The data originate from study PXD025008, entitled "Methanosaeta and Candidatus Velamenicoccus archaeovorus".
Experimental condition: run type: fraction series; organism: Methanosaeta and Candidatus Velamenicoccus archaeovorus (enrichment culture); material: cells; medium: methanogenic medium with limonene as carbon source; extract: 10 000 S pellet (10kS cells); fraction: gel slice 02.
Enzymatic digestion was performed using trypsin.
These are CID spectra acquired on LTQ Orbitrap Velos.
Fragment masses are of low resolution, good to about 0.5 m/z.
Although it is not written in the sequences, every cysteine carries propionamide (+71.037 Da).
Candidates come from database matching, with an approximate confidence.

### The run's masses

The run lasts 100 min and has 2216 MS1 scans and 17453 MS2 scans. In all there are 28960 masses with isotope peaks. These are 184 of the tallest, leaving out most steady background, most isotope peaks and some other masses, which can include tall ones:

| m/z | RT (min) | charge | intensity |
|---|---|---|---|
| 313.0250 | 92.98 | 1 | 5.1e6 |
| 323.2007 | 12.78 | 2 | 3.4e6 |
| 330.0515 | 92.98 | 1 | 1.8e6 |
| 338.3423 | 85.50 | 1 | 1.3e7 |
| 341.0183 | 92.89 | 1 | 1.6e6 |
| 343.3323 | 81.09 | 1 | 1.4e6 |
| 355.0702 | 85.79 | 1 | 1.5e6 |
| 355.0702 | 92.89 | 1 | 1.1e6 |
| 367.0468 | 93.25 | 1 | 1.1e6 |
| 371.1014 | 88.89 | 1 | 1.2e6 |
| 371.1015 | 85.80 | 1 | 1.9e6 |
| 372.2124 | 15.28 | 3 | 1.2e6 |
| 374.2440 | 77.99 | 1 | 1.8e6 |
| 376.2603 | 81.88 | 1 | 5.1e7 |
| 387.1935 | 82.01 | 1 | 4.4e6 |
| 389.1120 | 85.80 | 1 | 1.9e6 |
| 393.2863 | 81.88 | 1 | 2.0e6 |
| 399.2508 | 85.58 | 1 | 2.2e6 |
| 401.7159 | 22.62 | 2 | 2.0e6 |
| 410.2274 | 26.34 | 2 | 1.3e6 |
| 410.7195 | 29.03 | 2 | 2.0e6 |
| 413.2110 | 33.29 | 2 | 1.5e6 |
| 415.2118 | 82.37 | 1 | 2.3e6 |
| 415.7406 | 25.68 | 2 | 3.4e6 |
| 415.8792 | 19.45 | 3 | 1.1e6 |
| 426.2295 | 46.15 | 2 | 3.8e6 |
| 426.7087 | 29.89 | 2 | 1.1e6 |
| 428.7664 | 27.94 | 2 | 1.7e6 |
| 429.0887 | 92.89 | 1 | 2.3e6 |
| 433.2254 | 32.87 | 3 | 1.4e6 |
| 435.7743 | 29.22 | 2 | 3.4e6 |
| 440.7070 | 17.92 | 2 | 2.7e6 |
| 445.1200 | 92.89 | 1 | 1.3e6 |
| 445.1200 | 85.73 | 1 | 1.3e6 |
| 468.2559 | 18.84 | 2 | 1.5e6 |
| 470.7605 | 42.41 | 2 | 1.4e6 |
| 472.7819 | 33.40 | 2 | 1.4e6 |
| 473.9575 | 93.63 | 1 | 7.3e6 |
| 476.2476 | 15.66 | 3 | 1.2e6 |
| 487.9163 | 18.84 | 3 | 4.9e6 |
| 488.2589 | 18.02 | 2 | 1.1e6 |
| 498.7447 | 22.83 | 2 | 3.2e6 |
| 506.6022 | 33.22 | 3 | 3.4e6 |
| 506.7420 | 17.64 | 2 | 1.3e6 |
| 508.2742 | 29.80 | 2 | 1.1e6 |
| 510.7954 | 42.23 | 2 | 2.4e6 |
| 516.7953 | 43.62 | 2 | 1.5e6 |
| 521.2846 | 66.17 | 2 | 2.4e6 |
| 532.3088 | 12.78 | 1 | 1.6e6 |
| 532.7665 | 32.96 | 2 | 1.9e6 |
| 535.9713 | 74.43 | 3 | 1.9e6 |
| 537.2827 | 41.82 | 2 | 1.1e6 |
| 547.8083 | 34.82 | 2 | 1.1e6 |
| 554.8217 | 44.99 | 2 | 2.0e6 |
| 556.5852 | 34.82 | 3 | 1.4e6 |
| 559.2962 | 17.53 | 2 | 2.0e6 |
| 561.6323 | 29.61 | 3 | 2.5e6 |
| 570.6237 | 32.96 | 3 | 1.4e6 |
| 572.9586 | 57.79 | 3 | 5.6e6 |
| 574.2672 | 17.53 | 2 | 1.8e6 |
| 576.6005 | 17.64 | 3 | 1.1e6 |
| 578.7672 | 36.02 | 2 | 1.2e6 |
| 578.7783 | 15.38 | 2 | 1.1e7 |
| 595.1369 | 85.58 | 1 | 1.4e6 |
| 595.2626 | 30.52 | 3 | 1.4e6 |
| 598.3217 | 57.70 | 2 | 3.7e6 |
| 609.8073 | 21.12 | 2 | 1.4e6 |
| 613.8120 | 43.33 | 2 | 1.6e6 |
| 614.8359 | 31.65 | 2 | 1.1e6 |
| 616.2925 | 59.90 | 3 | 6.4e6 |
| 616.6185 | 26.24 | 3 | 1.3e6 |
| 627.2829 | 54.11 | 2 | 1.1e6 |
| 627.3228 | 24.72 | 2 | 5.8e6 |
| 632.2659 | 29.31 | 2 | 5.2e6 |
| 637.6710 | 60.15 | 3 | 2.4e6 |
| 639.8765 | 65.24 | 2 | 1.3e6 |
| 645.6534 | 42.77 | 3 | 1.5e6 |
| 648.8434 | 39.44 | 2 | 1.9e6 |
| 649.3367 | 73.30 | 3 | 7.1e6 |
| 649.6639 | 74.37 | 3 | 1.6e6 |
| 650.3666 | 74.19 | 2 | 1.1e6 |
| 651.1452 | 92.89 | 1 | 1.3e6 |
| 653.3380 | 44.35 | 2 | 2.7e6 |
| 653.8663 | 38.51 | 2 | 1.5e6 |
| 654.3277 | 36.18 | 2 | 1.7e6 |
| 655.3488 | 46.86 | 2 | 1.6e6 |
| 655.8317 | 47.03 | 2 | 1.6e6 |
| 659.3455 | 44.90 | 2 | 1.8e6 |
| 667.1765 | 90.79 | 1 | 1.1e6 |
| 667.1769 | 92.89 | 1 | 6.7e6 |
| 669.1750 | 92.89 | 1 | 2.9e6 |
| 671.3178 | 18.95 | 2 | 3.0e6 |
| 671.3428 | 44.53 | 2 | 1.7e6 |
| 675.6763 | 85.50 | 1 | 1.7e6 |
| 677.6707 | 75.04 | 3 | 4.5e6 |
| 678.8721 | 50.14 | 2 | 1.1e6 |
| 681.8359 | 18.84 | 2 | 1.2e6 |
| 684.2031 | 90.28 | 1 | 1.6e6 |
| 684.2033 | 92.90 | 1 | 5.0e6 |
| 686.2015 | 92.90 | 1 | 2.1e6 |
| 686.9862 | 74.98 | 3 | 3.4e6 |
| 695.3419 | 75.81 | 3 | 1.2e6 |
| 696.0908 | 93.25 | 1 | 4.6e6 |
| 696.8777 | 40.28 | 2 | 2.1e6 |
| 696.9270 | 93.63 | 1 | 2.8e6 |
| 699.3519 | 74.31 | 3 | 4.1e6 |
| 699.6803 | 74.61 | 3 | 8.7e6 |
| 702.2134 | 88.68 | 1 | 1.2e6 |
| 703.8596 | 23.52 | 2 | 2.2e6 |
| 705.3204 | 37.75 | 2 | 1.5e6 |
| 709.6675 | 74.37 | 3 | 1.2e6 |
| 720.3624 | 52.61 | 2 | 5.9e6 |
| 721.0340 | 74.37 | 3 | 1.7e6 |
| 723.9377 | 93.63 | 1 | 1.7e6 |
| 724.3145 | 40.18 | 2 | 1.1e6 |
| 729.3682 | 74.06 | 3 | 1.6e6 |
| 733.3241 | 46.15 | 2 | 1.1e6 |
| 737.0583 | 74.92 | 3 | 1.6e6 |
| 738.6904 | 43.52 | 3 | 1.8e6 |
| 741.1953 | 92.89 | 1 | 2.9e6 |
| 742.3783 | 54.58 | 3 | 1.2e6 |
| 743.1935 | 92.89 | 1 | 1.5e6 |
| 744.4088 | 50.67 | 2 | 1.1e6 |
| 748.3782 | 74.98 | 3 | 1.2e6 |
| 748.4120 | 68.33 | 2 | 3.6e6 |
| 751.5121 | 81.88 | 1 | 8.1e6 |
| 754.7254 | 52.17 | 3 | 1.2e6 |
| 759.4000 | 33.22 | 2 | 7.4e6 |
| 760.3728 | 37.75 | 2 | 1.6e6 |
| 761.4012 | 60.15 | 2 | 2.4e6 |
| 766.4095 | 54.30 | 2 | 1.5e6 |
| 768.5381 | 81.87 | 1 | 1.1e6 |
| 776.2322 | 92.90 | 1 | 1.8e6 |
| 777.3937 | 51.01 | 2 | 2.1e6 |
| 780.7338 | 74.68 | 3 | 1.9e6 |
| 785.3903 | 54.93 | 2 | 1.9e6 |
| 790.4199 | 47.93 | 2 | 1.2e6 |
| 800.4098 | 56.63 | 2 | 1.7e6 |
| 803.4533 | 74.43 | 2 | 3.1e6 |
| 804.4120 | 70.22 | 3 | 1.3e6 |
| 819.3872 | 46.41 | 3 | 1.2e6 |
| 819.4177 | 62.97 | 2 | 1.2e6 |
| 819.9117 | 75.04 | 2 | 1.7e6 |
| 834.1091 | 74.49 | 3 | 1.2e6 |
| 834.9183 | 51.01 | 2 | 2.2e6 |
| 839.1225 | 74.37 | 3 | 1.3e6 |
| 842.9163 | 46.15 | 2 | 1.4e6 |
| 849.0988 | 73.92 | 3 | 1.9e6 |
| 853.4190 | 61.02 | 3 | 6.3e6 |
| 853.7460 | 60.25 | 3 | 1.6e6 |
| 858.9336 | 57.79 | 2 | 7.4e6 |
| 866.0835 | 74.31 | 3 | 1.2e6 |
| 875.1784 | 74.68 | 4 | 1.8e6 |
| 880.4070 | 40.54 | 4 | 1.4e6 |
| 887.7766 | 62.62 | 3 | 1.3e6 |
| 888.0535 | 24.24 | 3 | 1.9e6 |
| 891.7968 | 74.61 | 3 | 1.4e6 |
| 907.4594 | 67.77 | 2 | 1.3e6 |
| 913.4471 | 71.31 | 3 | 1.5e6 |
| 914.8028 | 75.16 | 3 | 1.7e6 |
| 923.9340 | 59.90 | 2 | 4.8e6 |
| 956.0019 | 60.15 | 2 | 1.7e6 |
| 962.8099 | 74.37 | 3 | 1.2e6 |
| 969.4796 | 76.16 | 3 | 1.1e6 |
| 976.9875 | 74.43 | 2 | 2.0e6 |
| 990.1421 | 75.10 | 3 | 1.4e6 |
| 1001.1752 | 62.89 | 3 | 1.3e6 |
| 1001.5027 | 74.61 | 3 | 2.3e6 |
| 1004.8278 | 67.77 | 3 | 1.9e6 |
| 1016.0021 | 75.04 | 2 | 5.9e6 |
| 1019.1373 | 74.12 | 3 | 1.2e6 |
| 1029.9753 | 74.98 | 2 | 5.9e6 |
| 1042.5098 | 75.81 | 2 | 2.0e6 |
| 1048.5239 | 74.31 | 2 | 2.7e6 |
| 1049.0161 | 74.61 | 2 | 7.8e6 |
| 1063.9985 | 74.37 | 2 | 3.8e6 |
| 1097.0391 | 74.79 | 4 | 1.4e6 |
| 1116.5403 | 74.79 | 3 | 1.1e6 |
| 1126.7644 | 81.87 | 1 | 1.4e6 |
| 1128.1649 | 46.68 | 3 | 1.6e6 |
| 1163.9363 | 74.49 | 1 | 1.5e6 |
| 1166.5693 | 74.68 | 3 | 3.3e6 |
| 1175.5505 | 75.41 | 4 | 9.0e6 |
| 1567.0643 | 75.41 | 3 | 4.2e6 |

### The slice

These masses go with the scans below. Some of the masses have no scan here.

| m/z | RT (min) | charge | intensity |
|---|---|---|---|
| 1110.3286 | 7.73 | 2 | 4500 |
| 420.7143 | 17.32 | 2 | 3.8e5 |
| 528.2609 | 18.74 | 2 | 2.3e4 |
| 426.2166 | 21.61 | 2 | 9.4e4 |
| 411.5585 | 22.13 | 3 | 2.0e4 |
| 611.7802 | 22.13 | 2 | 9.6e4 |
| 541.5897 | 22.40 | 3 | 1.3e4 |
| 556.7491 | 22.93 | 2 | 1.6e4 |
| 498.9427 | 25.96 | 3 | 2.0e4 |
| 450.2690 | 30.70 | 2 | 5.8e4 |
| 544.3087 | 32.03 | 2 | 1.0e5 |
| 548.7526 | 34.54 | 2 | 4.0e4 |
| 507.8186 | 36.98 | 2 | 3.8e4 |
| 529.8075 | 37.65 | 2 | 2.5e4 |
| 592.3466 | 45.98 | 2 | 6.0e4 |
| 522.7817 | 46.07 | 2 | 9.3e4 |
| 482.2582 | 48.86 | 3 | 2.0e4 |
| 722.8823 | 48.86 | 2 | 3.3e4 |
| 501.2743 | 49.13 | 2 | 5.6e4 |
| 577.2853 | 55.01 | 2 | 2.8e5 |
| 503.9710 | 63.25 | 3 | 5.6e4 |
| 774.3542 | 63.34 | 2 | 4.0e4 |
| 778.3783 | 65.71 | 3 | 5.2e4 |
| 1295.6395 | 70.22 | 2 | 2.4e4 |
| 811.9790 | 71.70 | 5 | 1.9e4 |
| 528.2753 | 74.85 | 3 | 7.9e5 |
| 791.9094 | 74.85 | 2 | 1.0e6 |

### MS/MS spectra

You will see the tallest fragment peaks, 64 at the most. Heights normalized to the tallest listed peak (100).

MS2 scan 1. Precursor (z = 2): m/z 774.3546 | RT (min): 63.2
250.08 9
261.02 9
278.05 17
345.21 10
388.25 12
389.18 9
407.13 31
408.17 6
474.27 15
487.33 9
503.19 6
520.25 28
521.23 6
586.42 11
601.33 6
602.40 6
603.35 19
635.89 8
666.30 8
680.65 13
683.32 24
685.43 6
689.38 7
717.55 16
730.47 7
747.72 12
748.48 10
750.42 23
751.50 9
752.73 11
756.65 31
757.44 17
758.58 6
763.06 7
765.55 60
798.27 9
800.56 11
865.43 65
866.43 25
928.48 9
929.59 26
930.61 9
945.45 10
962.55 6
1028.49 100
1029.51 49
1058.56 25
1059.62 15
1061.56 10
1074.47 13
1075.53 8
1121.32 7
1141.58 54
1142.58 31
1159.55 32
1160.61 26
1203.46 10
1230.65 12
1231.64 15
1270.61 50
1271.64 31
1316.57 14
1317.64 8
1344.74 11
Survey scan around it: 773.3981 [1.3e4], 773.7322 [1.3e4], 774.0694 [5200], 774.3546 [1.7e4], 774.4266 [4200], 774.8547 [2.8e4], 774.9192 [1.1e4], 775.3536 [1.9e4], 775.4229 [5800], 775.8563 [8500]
Interpretation: NYELYDFEELGR
Chance of being right: 99%
Other possibilities: none
Peak labels: 1028.49 y8, 865.43 y7, 765.55 precursor-H2O 2+, 1141.58 y9, 1270.61 y10, 1029.51 y8 M+1, 1271.64 y10 M+1, 1142.58 y9 M+1, 407.13 b3, 520.25 b4, 866.43 y7 M+1, 683.32 b5, 750.42 y6, 603.35 y5, 278.05 b2, 717.55 y11 2+, 474.27 y4, 1316.57 b10, 1074.47 b8, 345.21 y3, 945.45 b7, 1203.46 b9, 751.50 y6 M+1, 928.48 b7-NH3, 261.02 b2-NH3, 798.27 b6, 250.08 a2, 1317.64 b10 M+1, 666.30 b5-NH3, 1075.53 b8 M+1, 635.89 y10 2+, 521.23 b4 M+1, 503.19 b4-NH3, 408.17 b3 M+1

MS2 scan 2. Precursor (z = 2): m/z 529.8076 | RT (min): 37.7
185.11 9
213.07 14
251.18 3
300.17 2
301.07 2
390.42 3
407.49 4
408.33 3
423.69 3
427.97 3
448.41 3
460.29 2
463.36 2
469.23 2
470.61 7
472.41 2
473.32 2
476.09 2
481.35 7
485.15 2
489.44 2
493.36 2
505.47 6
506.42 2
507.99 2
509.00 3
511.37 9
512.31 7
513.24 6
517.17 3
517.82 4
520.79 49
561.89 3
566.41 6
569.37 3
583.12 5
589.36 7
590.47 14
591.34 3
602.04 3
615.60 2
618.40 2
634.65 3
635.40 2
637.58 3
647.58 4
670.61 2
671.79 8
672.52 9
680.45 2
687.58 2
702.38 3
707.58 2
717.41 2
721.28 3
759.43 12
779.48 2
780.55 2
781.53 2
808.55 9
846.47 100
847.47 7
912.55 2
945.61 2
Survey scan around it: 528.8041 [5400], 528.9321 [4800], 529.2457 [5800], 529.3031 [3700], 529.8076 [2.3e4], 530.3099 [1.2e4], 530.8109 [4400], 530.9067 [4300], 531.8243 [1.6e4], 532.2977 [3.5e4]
Interpretation: IVSGLEAIEK
Chance of being right: 99%
Other possibilities: none
Peak labels: 846.47 y8, 520.79 precursor-H2O 2+, 213.07 b2, 759.43 y7, 185.11 a2, 847.47 y8 M+1, 589.36 y5, 702.38 y6, 945.61 y9, 300.17 b3, 473.32 y9 2+, 460.29 y4, 912.55 b9

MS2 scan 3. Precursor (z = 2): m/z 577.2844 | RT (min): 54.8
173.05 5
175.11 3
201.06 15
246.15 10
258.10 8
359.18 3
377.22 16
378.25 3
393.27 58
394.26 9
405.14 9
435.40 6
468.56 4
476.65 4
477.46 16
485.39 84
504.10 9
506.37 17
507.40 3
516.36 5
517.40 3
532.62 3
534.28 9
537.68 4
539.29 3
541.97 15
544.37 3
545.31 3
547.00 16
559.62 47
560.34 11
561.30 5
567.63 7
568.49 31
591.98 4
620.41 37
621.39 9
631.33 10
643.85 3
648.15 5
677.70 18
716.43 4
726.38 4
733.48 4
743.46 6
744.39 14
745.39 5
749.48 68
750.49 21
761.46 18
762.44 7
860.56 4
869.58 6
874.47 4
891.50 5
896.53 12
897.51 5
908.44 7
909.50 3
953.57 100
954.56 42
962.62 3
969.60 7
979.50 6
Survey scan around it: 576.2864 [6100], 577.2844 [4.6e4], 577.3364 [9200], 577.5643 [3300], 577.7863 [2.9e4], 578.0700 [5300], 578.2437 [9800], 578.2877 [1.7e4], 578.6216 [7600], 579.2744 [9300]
Interpretation: AEGFENIFAR
Chance of being right: 99%
Other possibilities: none
Peak labels: 953.57 y8, 749.48 y6, 393.27 y3, 954.56 y8 M+1, 620.41 y5, 568.49 precursor-H2O 2+, 750.49 y6 M+1, 761.46 b7, 506.37 y4, 477.46 y8 2+, 377.22 a4, 201.06 b2, 541.97 y9 2+, 744.39 b7-NH3, 896.53 y7, 246.15 y2, 631.33 b6-NH3, 405.14 b4, 534.28 b5, 394.26 y3 M+1, 621.39 y5 M+1, 258.10 b3, 908.44 b8, 762.44 b7 M+1, 743.46 b7-H2O, 979.50 b9, 745.39 b7-NH3 M+1, 891.50 b8-NH3, 516.36 b5-H2O, 897.51 y7 M+1, 507.40 y4 M+1, 909.50 b8 M+1, 175.11 y1

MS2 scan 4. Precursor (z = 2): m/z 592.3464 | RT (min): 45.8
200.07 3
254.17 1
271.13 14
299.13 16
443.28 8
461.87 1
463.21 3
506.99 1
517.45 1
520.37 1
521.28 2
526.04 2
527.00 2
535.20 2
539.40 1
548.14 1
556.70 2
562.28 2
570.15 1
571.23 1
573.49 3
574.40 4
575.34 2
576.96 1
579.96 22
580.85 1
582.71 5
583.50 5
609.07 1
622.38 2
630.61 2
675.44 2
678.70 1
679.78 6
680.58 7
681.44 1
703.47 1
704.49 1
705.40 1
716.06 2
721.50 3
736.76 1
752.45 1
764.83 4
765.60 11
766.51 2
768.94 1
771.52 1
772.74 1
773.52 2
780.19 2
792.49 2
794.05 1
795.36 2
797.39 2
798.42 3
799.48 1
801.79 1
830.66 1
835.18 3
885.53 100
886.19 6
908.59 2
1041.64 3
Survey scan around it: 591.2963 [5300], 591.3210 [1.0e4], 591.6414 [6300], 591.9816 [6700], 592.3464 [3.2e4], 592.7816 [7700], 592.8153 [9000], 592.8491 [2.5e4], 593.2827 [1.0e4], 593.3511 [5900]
Interpretation: AAGVPIIVAMNK
Chance of being right: 99%
Other possibilities: none
Peak labels: 885.53 y8, 299.13 b4, 271.13 a4, 443.28 y8 2+, 583.50 precursor-H2O 2+, 1041.64 y10, 721.50 b8, 200.07 b3, 463.21 y4, 562.28 y5

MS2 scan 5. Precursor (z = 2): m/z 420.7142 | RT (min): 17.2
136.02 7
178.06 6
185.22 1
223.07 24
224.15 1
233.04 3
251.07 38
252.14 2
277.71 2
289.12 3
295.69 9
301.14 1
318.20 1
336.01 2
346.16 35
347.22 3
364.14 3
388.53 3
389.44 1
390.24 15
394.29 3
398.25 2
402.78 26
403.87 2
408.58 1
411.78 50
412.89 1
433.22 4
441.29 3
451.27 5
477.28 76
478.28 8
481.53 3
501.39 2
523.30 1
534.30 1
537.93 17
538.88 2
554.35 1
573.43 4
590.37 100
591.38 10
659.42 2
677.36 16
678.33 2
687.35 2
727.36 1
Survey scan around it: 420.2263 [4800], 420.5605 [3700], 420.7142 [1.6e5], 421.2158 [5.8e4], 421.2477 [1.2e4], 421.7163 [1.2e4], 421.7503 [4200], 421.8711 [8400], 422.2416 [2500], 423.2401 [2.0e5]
Interpretation: YSISTNR
Chance of being right: 99%
Other possibilities: none
Peak labels: 590.37 y5, 477.28 y4, 411.78 precursor-H2O 2+, 251.07 b2, 346.16 b3-H2O, 223.07 a2, 677.36 y6, 390.24 y3, 591.38 y5 M+1, 295.69 y5 2+, 478.28 y4 M+1, 451.27 b4, 433.22 b4-H2O, 364.14 b3, 289.12 y2, 233.04 b2-H2O, 678.33 y6 M+1, 659.42 y6-H2O

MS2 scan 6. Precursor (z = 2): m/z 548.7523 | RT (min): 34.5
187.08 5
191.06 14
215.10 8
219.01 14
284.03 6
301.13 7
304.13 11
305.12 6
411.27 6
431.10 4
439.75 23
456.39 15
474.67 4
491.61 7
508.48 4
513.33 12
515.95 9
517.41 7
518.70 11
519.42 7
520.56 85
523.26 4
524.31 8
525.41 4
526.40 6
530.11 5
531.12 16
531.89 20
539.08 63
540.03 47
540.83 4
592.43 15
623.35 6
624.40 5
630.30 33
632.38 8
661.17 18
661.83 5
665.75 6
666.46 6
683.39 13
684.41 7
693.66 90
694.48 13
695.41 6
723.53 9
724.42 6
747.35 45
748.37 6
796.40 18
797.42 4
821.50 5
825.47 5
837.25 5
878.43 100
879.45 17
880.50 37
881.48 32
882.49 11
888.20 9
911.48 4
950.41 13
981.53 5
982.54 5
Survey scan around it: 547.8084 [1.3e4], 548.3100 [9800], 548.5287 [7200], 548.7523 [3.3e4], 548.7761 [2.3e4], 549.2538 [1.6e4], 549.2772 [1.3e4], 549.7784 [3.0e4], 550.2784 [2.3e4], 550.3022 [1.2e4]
Interpretation: AFMDDQEIK
Chance of being right: 99%
Other possibilities: none
Peak labels: 878.43 y7, 747.35 y6, 439.75 y7 2+, 879.45 y7 M+1, 219.01 b2, 191.06 a2, 950.41 b8, 513.33 y8 2+, 632.38 y5, 517.41 y4, 748.37 y6 M+1, 837.25 b7

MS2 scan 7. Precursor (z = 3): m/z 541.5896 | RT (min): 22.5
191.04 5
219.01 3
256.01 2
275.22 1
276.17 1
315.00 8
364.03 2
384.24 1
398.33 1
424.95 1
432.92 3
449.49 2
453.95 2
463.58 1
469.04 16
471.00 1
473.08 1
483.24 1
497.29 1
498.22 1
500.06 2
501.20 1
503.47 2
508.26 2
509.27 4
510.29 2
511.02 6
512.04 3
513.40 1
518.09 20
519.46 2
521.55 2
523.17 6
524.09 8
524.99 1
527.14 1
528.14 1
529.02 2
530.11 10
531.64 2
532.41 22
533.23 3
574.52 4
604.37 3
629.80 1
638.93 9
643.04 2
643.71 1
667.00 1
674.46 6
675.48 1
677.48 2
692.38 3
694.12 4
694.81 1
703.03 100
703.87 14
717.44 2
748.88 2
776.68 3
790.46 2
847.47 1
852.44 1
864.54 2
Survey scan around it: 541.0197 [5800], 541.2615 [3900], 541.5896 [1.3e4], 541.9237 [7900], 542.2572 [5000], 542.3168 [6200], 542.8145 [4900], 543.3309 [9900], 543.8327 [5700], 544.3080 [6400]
Interpretation: AFGAENHEVDKYSR
Chance of being right: 99%
Other possibilities: none
Peak labels: 703.03 y12 2+, 518.09 y13 3+, 469.04 y12 3+ or b9-H2O 2+, 638.93 y10 2+, 674.46 y11 2+, 191.04 a2, 574.52 y9 2+, 776.68 y13 2+, 219.01 b2, 508.26 y8-H2O 2+

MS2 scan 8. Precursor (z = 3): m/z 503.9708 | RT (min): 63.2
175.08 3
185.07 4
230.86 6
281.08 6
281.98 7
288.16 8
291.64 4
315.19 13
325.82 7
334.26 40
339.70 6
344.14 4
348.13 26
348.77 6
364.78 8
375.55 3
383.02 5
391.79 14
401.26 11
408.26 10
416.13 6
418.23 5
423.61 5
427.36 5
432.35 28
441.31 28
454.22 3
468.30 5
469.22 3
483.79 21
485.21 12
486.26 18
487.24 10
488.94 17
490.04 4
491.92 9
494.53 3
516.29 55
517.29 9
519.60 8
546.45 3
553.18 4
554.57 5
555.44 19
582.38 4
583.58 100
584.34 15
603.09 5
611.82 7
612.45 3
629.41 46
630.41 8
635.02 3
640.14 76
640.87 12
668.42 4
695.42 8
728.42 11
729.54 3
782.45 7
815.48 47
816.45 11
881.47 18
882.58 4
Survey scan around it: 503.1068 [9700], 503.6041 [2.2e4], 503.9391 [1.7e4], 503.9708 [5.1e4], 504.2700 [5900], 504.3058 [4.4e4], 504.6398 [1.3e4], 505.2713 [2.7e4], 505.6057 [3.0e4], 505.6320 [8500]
Interpretation: IKENPLSVIDLIR
Chance of being right: 99%
Other possibilities: none
Peak labels: 516.29 y4, 815.48 y7, 629.41 y5, 441.31 b8 2+, 432.35 b8-H2O 2+, 348.13 b6 2+, 555.44 b10 2+, 881.47 b8, 488.94 b9-H2O 2+, 391.79 b7 2+, 315.19 y5 2+, 485.21 b4, 401.26 y3, 816.45 y7 M+1, 728.42 y6, 408.26 y7 2+, 517.29 y4 M+1, 288.16 y2, 695.42 b6, 630.41 y5 M+1, 364.78 y6 2+, 782.45 b7, 611.82 b11 2+, 468.30 b4-NH3, 291.64 b5 2+, 582.38 b5, 668.42 b12 2+, 882.58 b8 M+1, 175.08 y1, 729.54 y6 M+1, 635.02 y11 2+

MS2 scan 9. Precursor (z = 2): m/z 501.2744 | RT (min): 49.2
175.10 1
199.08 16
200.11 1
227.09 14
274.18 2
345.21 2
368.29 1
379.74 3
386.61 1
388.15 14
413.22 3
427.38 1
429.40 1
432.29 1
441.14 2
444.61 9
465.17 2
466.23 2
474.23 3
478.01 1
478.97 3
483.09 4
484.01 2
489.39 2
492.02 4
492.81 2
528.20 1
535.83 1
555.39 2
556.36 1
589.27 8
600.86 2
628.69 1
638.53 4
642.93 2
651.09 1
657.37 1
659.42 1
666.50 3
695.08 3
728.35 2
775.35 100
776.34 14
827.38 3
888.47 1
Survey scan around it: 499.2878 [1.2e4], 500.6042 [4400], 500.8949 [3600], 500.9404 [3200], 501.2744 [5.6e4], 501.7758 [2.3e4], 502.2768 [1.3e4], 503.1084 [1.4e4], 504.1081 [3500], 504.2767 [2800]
Interpretation: LIWDEAVR
Chance of being right: 99%
Other possibilities: none
Peak labels: 775.35 y6, 199.08 a2, 227.09 b2, 388.15 y6 2+, 776.34 y6 M+1, 444.61 y7 2+, 589.27 y5, 413.22 b3, 474.23 y4, 827.38 b7

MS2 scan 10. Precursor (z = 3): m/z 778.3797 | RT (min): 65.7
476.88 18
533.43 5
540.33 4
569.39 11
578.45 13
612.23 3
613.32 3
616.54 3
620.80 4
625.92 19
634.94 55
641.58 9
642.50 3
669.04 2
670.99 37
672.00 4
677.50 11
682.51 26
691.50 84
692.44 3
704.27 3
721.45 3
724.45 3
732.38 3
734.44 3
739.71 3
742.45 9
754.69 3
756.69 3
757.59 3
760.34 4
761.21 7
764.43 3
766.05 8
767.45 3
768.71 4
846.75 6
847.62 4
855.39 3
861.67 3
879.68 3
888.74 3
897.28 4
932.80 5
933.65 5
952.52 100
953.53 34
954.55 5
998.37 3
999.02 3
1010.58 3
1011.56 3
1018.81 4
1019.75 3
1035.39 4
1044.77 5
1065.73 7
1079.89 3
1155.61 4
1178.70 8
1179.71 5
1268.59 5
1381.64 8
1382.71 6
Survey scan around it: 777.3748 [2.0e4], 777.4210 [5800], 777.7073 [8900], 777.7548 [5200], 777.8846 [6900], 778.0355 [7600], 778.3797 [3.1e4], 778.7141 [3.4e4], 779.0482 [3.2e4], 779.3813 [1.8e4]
Interpretation: GGGGFHDPDDTVLIPITTAMYR
Chance of being right: 90%
Other possibilities: none
Peak labels: 952.52 y8, 691.50 b14 2+, 634.94 b13 2+, 953.53 y8 M+1, 682.51 b14-H2O 2+, 625.92 b13-H2O 2+, 476.88 y8 2+, 578.45 b12 2+, 569.39 b12-H2O 2+, 742.45 y6, 1178.70 y10, 1381.64 b14, 1065.73 y9, 1382.71 b14 M+1, 1268.59 b13, 1179.71 y10 M+1, 540.33 y4, 1155.61 b12, 855.39 y7, 724.45 y6-H2O

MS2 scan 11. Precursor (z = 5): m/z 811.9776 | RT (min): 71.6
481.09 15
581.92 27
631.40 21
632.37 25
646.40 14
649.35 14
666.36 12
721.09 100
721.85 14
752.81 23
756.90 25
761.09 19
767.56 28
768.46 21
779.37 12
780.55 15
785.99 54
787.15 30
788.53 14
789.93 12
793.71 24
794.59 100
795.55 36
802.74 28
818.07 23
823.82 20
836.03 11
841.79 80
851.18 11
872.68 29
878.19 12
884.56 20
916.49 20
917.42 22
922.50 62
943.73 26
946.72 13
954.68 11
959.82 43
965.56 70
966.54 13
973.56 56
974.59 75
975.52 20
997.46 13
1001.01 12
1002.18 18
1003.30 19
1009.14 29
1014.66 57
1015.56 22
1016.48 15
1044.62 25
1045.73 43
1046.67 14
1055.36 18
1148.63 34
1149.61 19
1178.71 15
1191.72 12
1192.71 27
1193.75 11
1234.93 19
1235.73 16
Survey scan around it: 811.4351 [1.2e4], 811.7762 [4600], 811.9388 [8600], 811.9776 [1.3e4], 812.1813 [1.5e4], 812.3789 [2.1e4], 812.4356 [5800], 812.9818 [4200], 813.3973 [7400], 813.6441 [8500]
Interpretation: NYHAWDPMFENQTN[Deamidated]GHIINALFPQSNAHNIDLM[Oxidation]GK picked at isotope +1
Chance of being right: 35%
Other possibilities: N[Deamidated]YHAWDPMFENQTNGHIINALFPQSNAHNIDLM[Oxidation]GK picked at isotope +1, probability 5%; NYHAWDPMFEN[Deamidated]QTNGHIINALFPQSNAHNIDLM[Oxidation]GK picked at isotope +1, probability 5%; NYHAWDPMFENQTNGHIINALFPQSNAHN[Deamidated]IDLM[Oxidation]GK picked at isotope +1, probability 5%; something unlisted, probability 50%
Peak labels, assuming the first: 721.09 y13 2+, 794.59 y14 2+, 841.79 y23 3+, 965.56 y26 3+, 922.50 y25 3+, 1014.66 y9, 785.99 b20 3+, 767.56 b12 2+, 581.92 b9 2+, 943.73 y8 or y17 2+, 884.56 b7, 1234.93 b21 2+, 646.40 b10 2+, 788.53 y7-H2O, 997.46 b8-H2O or y9-NH3, 851.18 y15 2+

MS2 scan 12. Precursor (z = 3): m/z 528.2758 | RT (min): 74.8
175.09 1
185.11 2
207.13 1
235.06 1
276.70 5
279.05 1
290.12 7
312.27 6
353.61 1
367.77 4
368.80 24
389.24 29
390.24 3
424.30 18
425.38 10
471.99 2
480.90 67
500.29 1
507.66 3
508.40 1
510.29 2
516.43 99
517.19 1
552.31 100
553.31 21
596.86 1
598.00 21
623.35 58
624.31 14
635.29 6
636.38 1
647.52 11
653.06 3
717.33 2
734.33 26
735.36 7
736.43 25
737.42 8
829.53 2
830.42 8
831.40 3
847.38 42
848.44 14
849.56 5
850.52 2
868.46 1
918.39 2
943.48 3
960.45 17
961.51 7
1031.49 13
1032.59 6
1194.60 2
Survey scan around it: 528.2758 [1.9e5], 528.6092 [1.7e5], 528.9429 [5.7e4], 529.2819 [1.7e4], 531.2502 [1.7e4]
Interpretation: YDLNEVILAYVDR
Chance of being right: 99%
Other possibilities: none
Peak labels: 552.31 y4, 516.43 b9 2+, 480.90 b8 2+, 623.35 y5, 847.38 b7, 389.24 y3, 734.33 b6, 736.43 y6, 368.80 y6 2+, 553.31 y4 M+1, 598.00 b10 2+, 424.30 b7 2+, 960.45 b8, 848.44 b7 M+1, 624.31 y5 M+1, 1031.49 b9, 647.52 b11 2+, 737.42 y6 M+1, 830.42 b7-NH3, 290.12 y2, 735.36 b6 M+1, 961.51 b8 M+1, 312.27 y5 2+, 1032.59 b9 M+1, 635.29 b5, 276.70 y4 2+, 367.77 b6 2+, 390.24 y3 M+1, 653.06 y11 2+, 943.48 b8-NH3, 831.40 b7-NH3 M+1, 717.33 b6-NH3, 1194.60 b10, 175.09 y1, 636.38 b5 M+1, 279.05 b2

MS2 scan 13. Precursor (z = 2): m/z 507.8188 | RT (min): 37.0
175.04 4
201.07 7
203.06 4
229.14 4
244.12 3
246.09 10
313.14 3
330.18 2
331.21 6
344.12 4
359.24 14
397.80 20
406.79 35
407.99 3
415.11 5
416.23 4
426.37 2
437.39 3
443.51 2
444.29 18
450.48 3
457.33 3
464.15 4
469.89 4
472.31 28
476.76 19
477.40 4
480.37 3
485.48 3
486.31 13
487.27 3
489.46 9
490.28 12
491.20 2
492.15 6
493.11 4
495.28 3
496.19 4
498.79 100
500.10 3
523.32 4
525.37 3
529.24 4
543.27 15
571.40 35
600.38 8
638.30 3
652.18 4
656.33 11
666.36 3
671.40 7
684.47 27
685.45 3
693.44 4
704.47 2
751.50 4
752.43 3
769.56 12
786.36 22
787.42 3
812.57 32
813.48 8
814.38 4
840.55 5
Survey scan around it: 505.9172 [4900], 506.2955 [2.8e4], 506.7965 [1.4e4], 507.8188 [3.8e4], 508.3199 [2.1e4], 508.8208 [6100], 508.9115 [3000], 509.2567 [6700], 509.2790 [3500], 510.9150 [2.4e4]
Interpretation: TTQIVILAR
Chance of being right: 99%
Other possibilities: none
Peak labels: 498.79 precursor-H2O 2+, 571.40 y5, 406.79 y7 2+, 812.57 y7, 472.31 y4, 684.47 y6, 444.29 b4, 543.27 b5, 359.24 y3, 769.56 b7, 656.33 b6, 246.09 y2, 813.48 y7 M+1, 331.21 b3, 840.55 b8, 751.50 b7-H2O, 229.14 y2-NH3, 203.06 b2, 525.37 b5-H2O, 685.45 y6 M+1, 313.14 b3-H2O, 638.30 b6-H2O

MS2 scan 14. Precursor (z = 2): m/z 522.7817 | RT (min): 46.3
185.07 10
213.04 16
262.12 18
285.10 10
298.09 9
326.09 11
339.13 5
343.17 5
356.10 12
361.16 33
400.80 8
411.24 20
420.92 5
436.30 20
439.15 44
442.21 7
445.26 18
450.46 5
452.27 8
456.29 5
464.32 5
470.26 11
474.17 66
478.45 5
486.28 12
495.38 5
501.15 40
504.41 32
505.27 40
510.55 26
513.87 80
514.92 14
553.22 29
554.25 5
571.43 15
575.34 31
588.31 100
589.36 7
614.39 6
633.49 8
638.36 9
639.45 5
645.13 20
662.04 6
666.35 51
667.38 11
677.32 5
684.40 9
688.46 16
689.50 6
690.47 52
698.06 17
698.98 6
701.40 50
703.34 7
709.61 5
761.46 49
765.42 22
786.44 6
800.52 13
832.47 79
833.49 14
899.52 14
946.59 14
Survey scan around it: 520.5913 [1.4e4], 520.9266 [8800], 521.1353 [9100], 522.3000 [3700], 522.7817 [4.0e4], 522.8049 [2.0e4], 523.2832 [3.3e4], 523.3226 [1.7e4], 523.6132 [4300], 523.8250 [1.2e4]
Interpretation: EDVLNIVDK
Chance of being right: 99%
Other possibilities: none
Peak labels: 588.31 y5, 513.87 precursor-H2O 2+, 474.17 y4, 666.35 b6-H2O, 701.40 y6, 439.15 b4-H2O, 361.16 y3, 553.22 b5-H2O, 765.42 b7-H2O, 262.12 y2, 800.52 y7, 326.09 b3-H2O, 667.38 b6-H2O M+1, 684.40 b6 or y6-NH3, 400.80 y7 2+, 589.36 y5 M+1, 343.17 y3-H2O, 456.29 y4-H2O

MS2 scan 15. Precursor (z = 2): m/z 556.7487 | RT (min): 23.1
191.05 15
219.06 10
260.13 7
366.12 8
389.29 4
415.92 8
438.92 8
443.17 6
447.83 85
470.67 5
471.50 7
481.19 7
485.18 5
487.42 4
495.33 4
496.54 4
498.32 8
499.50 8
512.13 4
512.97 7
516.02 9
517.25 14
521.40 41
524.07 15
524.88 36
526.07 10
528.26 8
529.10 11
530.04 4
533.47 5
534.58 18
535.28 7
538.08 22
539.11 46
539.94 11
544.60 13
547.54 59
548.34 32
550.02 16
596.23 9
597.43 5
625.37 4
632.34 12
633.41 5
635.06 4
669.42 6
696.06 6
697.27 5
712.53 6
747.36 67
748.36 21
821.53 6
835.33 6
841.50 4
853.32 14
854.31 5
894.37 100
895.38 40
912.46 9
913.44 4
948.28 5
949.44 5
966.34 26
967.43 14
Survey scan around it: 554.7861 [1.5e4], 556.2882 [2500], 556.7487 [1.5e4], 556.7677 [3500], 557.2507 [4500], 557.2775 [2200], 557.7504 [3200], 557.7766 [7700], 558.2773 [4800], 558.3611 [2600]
Compared with scan 6, this peptide measures about 15.99 Da heavier. Recurring here: that scan's b2, y4, y5 and y6. Shifted by that mass, divided by the ion's charge: that scan's b7 to 853.32, b8 to 966.34, y7 to 894.37, y7 2+ to 447.83, y8 2+ to 521.40.
Interpretation: AFM[Oxidation]DDQEIK
Chance of being right: 99%
Other possibilities: none
Peak labels: 894.37 y7, 447.83 y7 2+, 747.36 y6, 547.54 precursor-H2O 2+, 521.40 y8 2+, 895.38 y7 M+1, 966.34 b8, 748.36 y6 M+1, 191.05 a2, 967.43 b8 M+1, 853.32 b7, 517.25 y4, 632.34 y5, 219.06 b2, 596.23 b5, 366.12 b3, 481.19 b4, 260.13 y2, 835.33 b7-H2O, 854.31 b7 M+1, 633.41 y5 M+1, 949.44 b8-NH3, 948.28 b8-H2O, 389.29 y3

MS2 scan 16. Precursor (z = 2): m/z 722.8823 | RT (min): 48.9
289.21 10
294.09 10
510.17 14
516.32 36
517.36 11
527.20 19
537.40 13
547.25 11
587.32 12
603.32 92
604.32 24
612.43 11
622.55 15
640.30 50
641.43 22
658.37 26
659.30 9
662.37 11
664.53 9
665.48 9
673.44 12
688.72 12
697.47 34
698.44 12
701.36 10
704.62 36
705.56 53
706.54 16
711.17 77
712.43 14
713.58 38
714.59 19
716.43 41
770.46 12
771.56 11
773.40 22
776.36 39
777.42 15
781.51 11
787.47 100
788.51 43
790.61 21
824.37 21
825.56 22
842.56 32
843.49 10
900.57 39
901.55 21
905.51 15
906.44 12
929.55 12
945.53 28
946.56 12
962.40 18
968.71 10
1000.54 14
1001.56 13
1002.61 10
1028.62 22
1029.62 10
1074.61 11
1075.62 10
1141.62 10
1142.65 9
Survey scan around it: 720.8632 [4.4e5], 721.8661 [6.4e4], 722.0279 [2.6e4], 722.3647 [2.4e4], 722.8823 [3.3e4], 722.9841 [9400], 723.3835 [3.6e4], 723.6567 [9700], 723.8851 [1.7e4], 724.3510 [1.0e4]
Interpretation: ECLQIALSNINR
Chance of being right: 99%
Other possibilities: none
Peak labels: 787.47 y7, 603.32 y5, 640.30 b5-H2O, 788.51 y7 M+1, 716.43 y6, 900.57 y8, 713.58 precursor-H2O 2+, 516.32 y4, 842.56 b7, 658.37 b5, 604.32 y5 M+1, 1028.62 y9, 641.43 b5-H2O M+1, 901.55 y8 M+1, 824.37 b7-H2O, 527.20 b4-H2O, 712.43 b6-NH3, 770.46 y7-NH3, 929.55 b8, 517.36 y4 M+1, 1141.62 y10, 843.49 b7 M+1, 1029.62 y9 M+1, 289.21 y2, 701.36 a6, 1142.65 y10 M+1, 659.30 b5 M+1

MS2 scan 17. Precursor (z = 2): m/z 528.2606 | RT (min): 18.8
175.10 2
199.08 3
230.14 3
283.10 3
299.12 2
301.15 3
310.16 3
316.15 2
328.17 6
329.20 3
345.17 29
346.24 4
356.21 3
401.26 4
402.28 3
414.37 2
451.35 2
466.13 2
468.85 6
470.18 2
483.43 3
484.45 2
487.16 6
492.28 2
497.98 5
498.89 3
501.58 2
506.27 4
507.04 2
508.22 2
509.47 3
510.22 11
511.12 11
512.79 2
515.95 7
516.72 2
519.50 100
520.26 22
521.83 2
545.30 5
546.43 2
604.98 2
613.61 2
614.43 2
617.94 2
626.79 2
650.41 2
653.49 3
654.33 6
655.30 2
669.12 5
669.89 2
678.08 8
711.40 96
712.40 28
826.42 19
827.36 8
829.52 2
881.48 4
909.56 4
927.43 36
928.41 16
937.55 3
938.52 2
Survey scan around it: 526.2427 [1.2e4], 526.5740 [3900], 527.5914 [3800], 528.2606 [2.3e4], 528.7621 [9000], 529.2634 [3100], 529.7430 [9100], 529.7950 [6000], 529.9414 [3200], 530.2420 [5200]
Interpretation: KTDPYFER
Chance of being right: 99%
Other possibilities: none
Peak labels: 519.50 precursor-H2O 2+, 711.40 y5, 927.43 y7, 345.17 b3, 712.40 y5 M+1, 826.42 y6, 928.41 y7 M+1, 827.36 y6 M+1, 328.17 b3-NH3, 881.48 b7, 230.14 b2, 356.21 y5 2+, 175.10 y1, 451.35 y3

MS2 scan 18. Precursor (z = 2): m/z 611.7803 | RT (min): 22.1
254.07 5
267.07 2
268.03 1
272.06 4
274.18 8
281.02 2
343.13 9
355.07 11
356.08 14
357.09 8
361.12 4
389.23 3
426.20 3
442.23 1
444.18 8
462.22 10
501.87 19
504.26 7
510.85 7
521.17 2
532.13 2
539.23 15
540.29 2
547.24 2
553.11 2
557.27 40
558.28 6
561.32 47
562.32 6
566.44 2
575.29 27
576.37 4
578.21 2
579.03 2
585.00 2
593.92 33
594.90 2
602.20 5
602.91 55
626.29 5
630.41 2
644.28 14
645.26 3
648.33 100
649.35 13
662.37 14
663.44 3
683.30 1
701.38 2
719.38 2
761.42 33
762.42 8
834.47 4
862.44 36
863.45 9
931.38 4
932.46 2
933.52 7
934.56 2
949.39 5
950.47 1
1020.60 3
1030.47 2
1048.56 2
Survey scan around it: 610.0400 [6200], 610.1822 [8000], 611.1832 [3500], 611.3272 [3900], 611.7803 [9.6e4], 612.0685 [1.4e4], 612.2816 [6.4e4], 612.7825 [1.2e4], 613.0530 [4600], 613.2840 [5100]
Interpretation: DSSATISGDDVR
Chance of being right: 99%
Other possibilities: none
Peak labels: 648.33 y6, 602.91 precursor-H2O 2+, 561.32 y5, 557.27 b6-H2O, 862.44 y8, 761.42 y7, 575.29 b6, 501.87 y10-H2O 2+, 662.37 b7, 644.28 b7-H2O, 649.35 y6 M+1, 462.22 b5, 863.45 y8 M+1, 343.13 b4-H2O, 444.18 b5-H2O, 274.18 y2, 762.42 y7 M+1, 510.85 y10 2+, 933.52 y9, 504.26 y4, 562.32 y5 M+1, 949.39 b10, 576.37 b6 M+1, 272.06 b3-H2O, 361.12 b4, 834.47 b9, 931.38 b10-H2O, 389.23 y3, 645.26 b7-H2O M+1, 663.44 b7 M+1, 1020.60 y10, 934.56 y9 M+1, 1048.56 b11, 719.38 b8, 1030.47 b11-H2O, 932.46 b10-H2O M+1, 701.38 b8-H2O, 950.47 b10 M+1

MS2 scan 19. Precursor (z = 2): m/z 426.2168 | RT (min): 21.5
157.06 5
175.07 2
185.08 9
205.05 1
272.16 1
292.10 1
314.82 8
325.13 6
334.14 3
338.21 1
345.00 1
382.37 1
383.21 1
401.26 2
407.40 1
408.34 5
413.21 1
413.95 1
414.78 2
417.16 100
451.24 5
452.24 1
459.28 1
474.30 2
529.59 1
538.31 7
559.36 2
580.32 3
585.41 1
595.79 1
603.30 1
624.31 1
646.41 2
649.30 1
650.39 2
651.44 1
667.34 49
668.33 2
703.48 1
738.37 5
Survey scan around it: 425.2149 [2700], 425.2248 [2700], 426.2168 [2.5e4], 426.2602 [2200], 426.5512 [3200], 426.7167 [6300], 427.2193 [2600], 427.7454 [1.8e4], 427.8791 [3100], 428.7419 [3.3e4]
Interpretation: LASEFER
Chance of being right: 99%
Other possibilities: none
Peak labels: 417.16 precursor-H2O 2+, 667.34 y5, 185.08 b2, 325.13 y5-H2O 2+, 451.24 y3, 738.37 y6, 334.14 y5 2+, 580.32 y4, 668.33 y5 M+1, 452.24 y3 M+1

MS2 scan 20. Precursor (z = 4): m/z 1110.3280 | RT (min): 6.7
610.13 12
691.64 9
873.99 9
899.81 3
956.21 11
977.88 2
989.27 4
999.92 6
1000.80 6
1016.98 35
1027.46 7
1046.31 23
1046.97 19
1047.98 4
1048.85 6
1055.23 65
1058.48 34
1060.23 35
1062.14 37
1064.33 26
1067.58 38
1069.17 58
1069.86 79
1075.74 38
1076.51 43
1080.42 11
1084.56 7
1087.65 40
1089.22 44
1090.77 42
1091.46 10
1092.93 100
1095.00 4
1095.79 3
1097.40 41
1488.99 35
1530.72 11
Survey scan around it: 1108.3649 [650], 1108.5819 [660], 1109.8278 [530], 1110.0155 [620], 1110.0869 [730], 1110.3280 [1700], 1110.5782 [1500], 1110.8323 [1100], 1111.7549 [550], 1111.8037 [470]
Interpretation: unknown

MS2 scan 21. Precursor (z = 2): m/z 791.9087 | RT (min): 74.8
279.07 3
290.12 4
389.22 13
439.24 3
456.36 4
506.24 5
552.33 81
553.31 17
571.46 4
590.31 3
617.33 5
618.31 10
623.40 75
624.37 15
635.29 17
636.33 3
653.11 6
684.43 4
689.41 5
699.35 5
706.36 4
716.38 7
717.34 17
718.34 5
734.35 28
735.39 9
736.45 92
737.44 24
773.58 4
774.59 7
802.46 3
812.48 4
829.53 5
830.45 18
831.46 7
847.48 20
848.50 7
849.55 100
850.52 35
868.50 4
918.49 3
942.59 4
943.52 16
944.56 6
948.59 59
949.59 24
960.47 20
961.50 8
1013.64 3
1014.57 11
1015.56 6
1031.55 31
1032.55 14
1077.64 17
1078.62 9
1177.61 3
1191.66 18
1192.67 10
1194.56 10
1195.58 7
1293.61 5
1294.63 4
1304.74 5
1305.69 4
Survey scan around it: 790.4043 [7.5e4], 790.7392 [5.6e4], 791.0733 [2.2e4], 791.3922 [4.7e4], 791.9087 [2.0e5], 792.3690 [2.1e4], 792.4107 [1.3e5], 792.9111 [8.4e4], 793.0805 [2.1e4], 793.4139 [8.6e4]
Same neutral mass as scan 12, in a different charge state and at about the same time. Recurring here: scan 12's b9, b10, y2, y3, y4, y5, y6 and y11 2+.
Interpretation: YDLNEVILAYVDR
Chance of being right: 99%
Other possibilities: none
Peak labels: 849.55 y7, 736.45 y6, 552.33 y4, 623.40 y5, 948.59 y8, 850.52 y7 M+1, 1031.55 b9, 734.35 b6, 949.59 y8 M+1, 737.44 y6 M+1, 960.47 b8, 847.48 b7, 830.45 b7-NH3, 1191.66 y10, 1077.64 y9, 717.34 b6-NH3, 553.31 y4 M+1, 635.29 b5, 943.52 b8-NH3, 624.37 y5 M+1, 1032.55 b9 M+1, 389.22 y3, 1014.57 b9-NH3, 618.31 b5-NH3, 1194.56 b10, 1192.67 y10 M+1, 1078.62 y9 M+1, 735.39 b6 M+1, 961.50 b8 M+1, 1195.58 b10 M+1, 848.50 b7 M+1, 716.38 b6-H2O, 653.11 y11 2+, 944.56 b8-NH3 M+1, 1015.56 b9-NH3 M+1, 1304.74 y11, 829.53 b7-H2O, 1293.61 b11, 506.24 b4, 617.33 b5-H2O, 1305.69 y11 M+1, 290.12 y2, 706.36 a6, 1294.63 b11 M+1, 942.59 b8-H2O, 279.07 b2, 1013.64 b9-H2O, 1177.61 b10-NH3, 636.33 b5 M+1

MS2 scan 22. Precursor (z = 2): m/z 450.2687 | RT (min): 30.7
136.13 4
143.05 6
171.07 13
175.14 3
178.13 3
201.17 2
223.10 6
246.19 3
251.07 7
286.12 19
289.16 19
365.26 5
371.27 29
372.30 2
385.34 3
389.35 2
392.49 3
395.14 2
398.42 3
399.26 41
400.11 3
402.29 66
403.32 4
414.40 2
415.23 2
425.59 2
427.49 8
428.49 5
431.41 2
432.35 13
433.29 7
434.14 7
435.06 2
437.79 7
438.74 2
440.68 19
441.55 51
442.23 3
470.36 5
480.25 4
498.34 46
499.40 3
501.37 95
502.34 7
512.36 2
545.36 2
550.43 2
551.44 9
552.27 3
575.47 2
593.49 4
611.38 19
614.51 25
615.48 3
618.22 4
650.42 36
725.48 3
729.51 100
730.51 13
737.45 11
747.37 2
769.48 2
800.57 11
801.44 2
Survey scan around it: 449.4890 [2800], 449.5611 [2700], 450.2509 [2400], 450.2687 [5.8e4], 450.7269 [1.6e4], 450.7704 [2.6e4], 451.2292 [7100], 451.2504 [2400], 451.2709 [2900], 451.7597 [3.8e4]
Interpretation: VADIVLNR
Chance of being right: 99%
Other possibilities: none
Peak labels: 729.51 y6, 501.37 y4, 402.29 y3, 441.55 precursor-H2O 2+, 498.34 b5, 399.26 b4, 371.27 a4, 614.51 y5, 611.38 b6, 286.12 b3, 289.16 y2, 171.07 b2, 730.51 y6 M+1, 800.57 y7, 502.34 y4 M+1, 470.36 a5, 365.26 y6 2+, 593.49 b6-H2O, 403.32 y3 M+1, 480.25 b5-H2O, 400.11 b4 M+1, 615.48 y5 M+1, 385.34 y3-NH3, 499.40 b5 M+1, 175.14 y1, 725.48 b7, 801.44 y7 M+1

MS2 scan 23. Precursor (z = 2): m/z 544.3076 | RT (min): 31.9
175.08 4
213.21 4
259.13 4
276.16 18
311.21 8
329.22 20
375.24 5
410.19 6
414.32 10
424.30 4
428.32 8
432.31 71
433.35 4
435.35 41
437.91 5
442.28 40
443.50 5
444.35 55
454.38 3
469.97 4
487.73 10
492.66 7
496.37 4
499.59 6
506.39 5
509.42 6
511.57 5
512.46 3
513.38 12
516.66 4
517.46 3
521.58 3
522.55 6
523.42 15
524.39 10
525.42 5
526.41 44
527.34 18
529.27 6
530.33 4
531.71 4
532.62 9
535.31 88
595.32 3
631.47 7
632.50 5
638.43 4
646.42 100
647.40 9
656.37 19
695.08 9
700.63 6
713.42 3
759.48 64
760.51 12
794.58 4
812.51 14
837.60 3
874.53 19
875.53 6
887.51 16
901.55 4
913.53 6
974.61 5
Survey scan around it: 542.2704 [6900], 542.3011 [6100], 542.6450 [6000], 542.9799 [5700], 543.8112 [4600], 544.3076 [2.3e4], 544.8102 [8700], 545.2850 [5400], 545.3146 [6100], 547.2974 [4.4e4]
Interpretation: LSQLVDGVTR
Chance of being right: 99%
Other possibilities: none
Peak labels: 646.42 y6, 535.31 precursor-H2O 2+, 432.31 y4, 759.48 y7, 444.35 y8 2+, 435.35 y8-H2O 2+, 442.28 b4, 329.22 b3, 656.37 b6, 276.16 y2, 887.51 y8, 523.42 b5-H2O, 812.51 b8, 513.38 a5, 760.51 y7 M+1, 487.73 y9 2+, 414.32 a4 or y4-H2O, 647.40 y6 M+1, 311.21 b3-H2O, 913.53 b9, 529.27 y5-H2O, 974.61 y9, 375.24 y3, 433.35 y4 M+1, 175.08 y1, 638.43 b6-H2O, 259.13 y2-NH3, 424.30 b4-H2O, 713.42 b7

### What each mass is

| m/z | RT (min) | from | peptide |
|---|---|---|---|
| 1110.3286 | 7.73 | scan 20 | unassigned |
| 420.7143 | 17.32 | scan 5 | YSISTNR |
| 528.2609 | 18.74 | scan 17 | KTDPYFER |
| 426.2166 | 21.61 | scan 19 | LASEFER |
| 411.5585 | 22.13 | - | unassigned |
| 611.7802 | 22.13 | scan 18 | DSSATISGDDVR |
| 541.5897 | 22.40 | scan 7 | AFGAENHEVDKYSR |
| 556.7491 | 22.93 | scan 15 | AFM[Oxidation]DDQEIK |
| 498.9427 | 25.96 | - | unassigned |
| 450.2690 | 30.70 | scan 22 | VADIVLNR |
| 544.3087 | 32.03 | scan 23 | LSQLVDGVTR |
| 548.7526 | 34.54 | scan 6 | AFMDDQEIK |
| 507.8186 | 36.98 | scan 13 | TTQIVILAR |
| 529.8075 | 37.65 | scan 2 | IVSGLEAIEK |
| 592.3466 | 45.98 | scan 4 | AAGVPIIVAMNK |
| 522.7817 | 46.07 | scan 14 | EDVLNIVDK |
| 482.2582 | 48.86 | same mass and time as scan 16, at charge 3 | ECLQIALSNINR |
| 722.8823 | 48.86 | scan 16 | ECLQIALSNINR |
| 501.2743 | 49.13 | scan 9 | LIWDEAVR |
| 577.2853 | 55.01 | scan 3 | AEGFENIFAR |
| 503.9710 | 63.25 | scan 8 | IKENPLSVIDLIR |
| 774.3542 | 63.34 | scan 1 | NYELYDFEELGR |
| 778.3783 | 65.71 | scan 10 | GGGGFHDPDDTVLIPITTAMYR |
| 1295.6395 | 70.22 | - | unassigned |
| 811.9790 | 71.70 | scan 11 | NYHAWDPMFENQTN[Deamidated]GHIINALFPQSNAHNIDLM[Oxidation]GK picked at isotope +1 (only a guess) |
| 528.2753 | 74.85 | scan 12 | YDLNEVILAYVDR |
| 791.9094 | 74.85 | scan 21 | YDLNEVILAYVDR |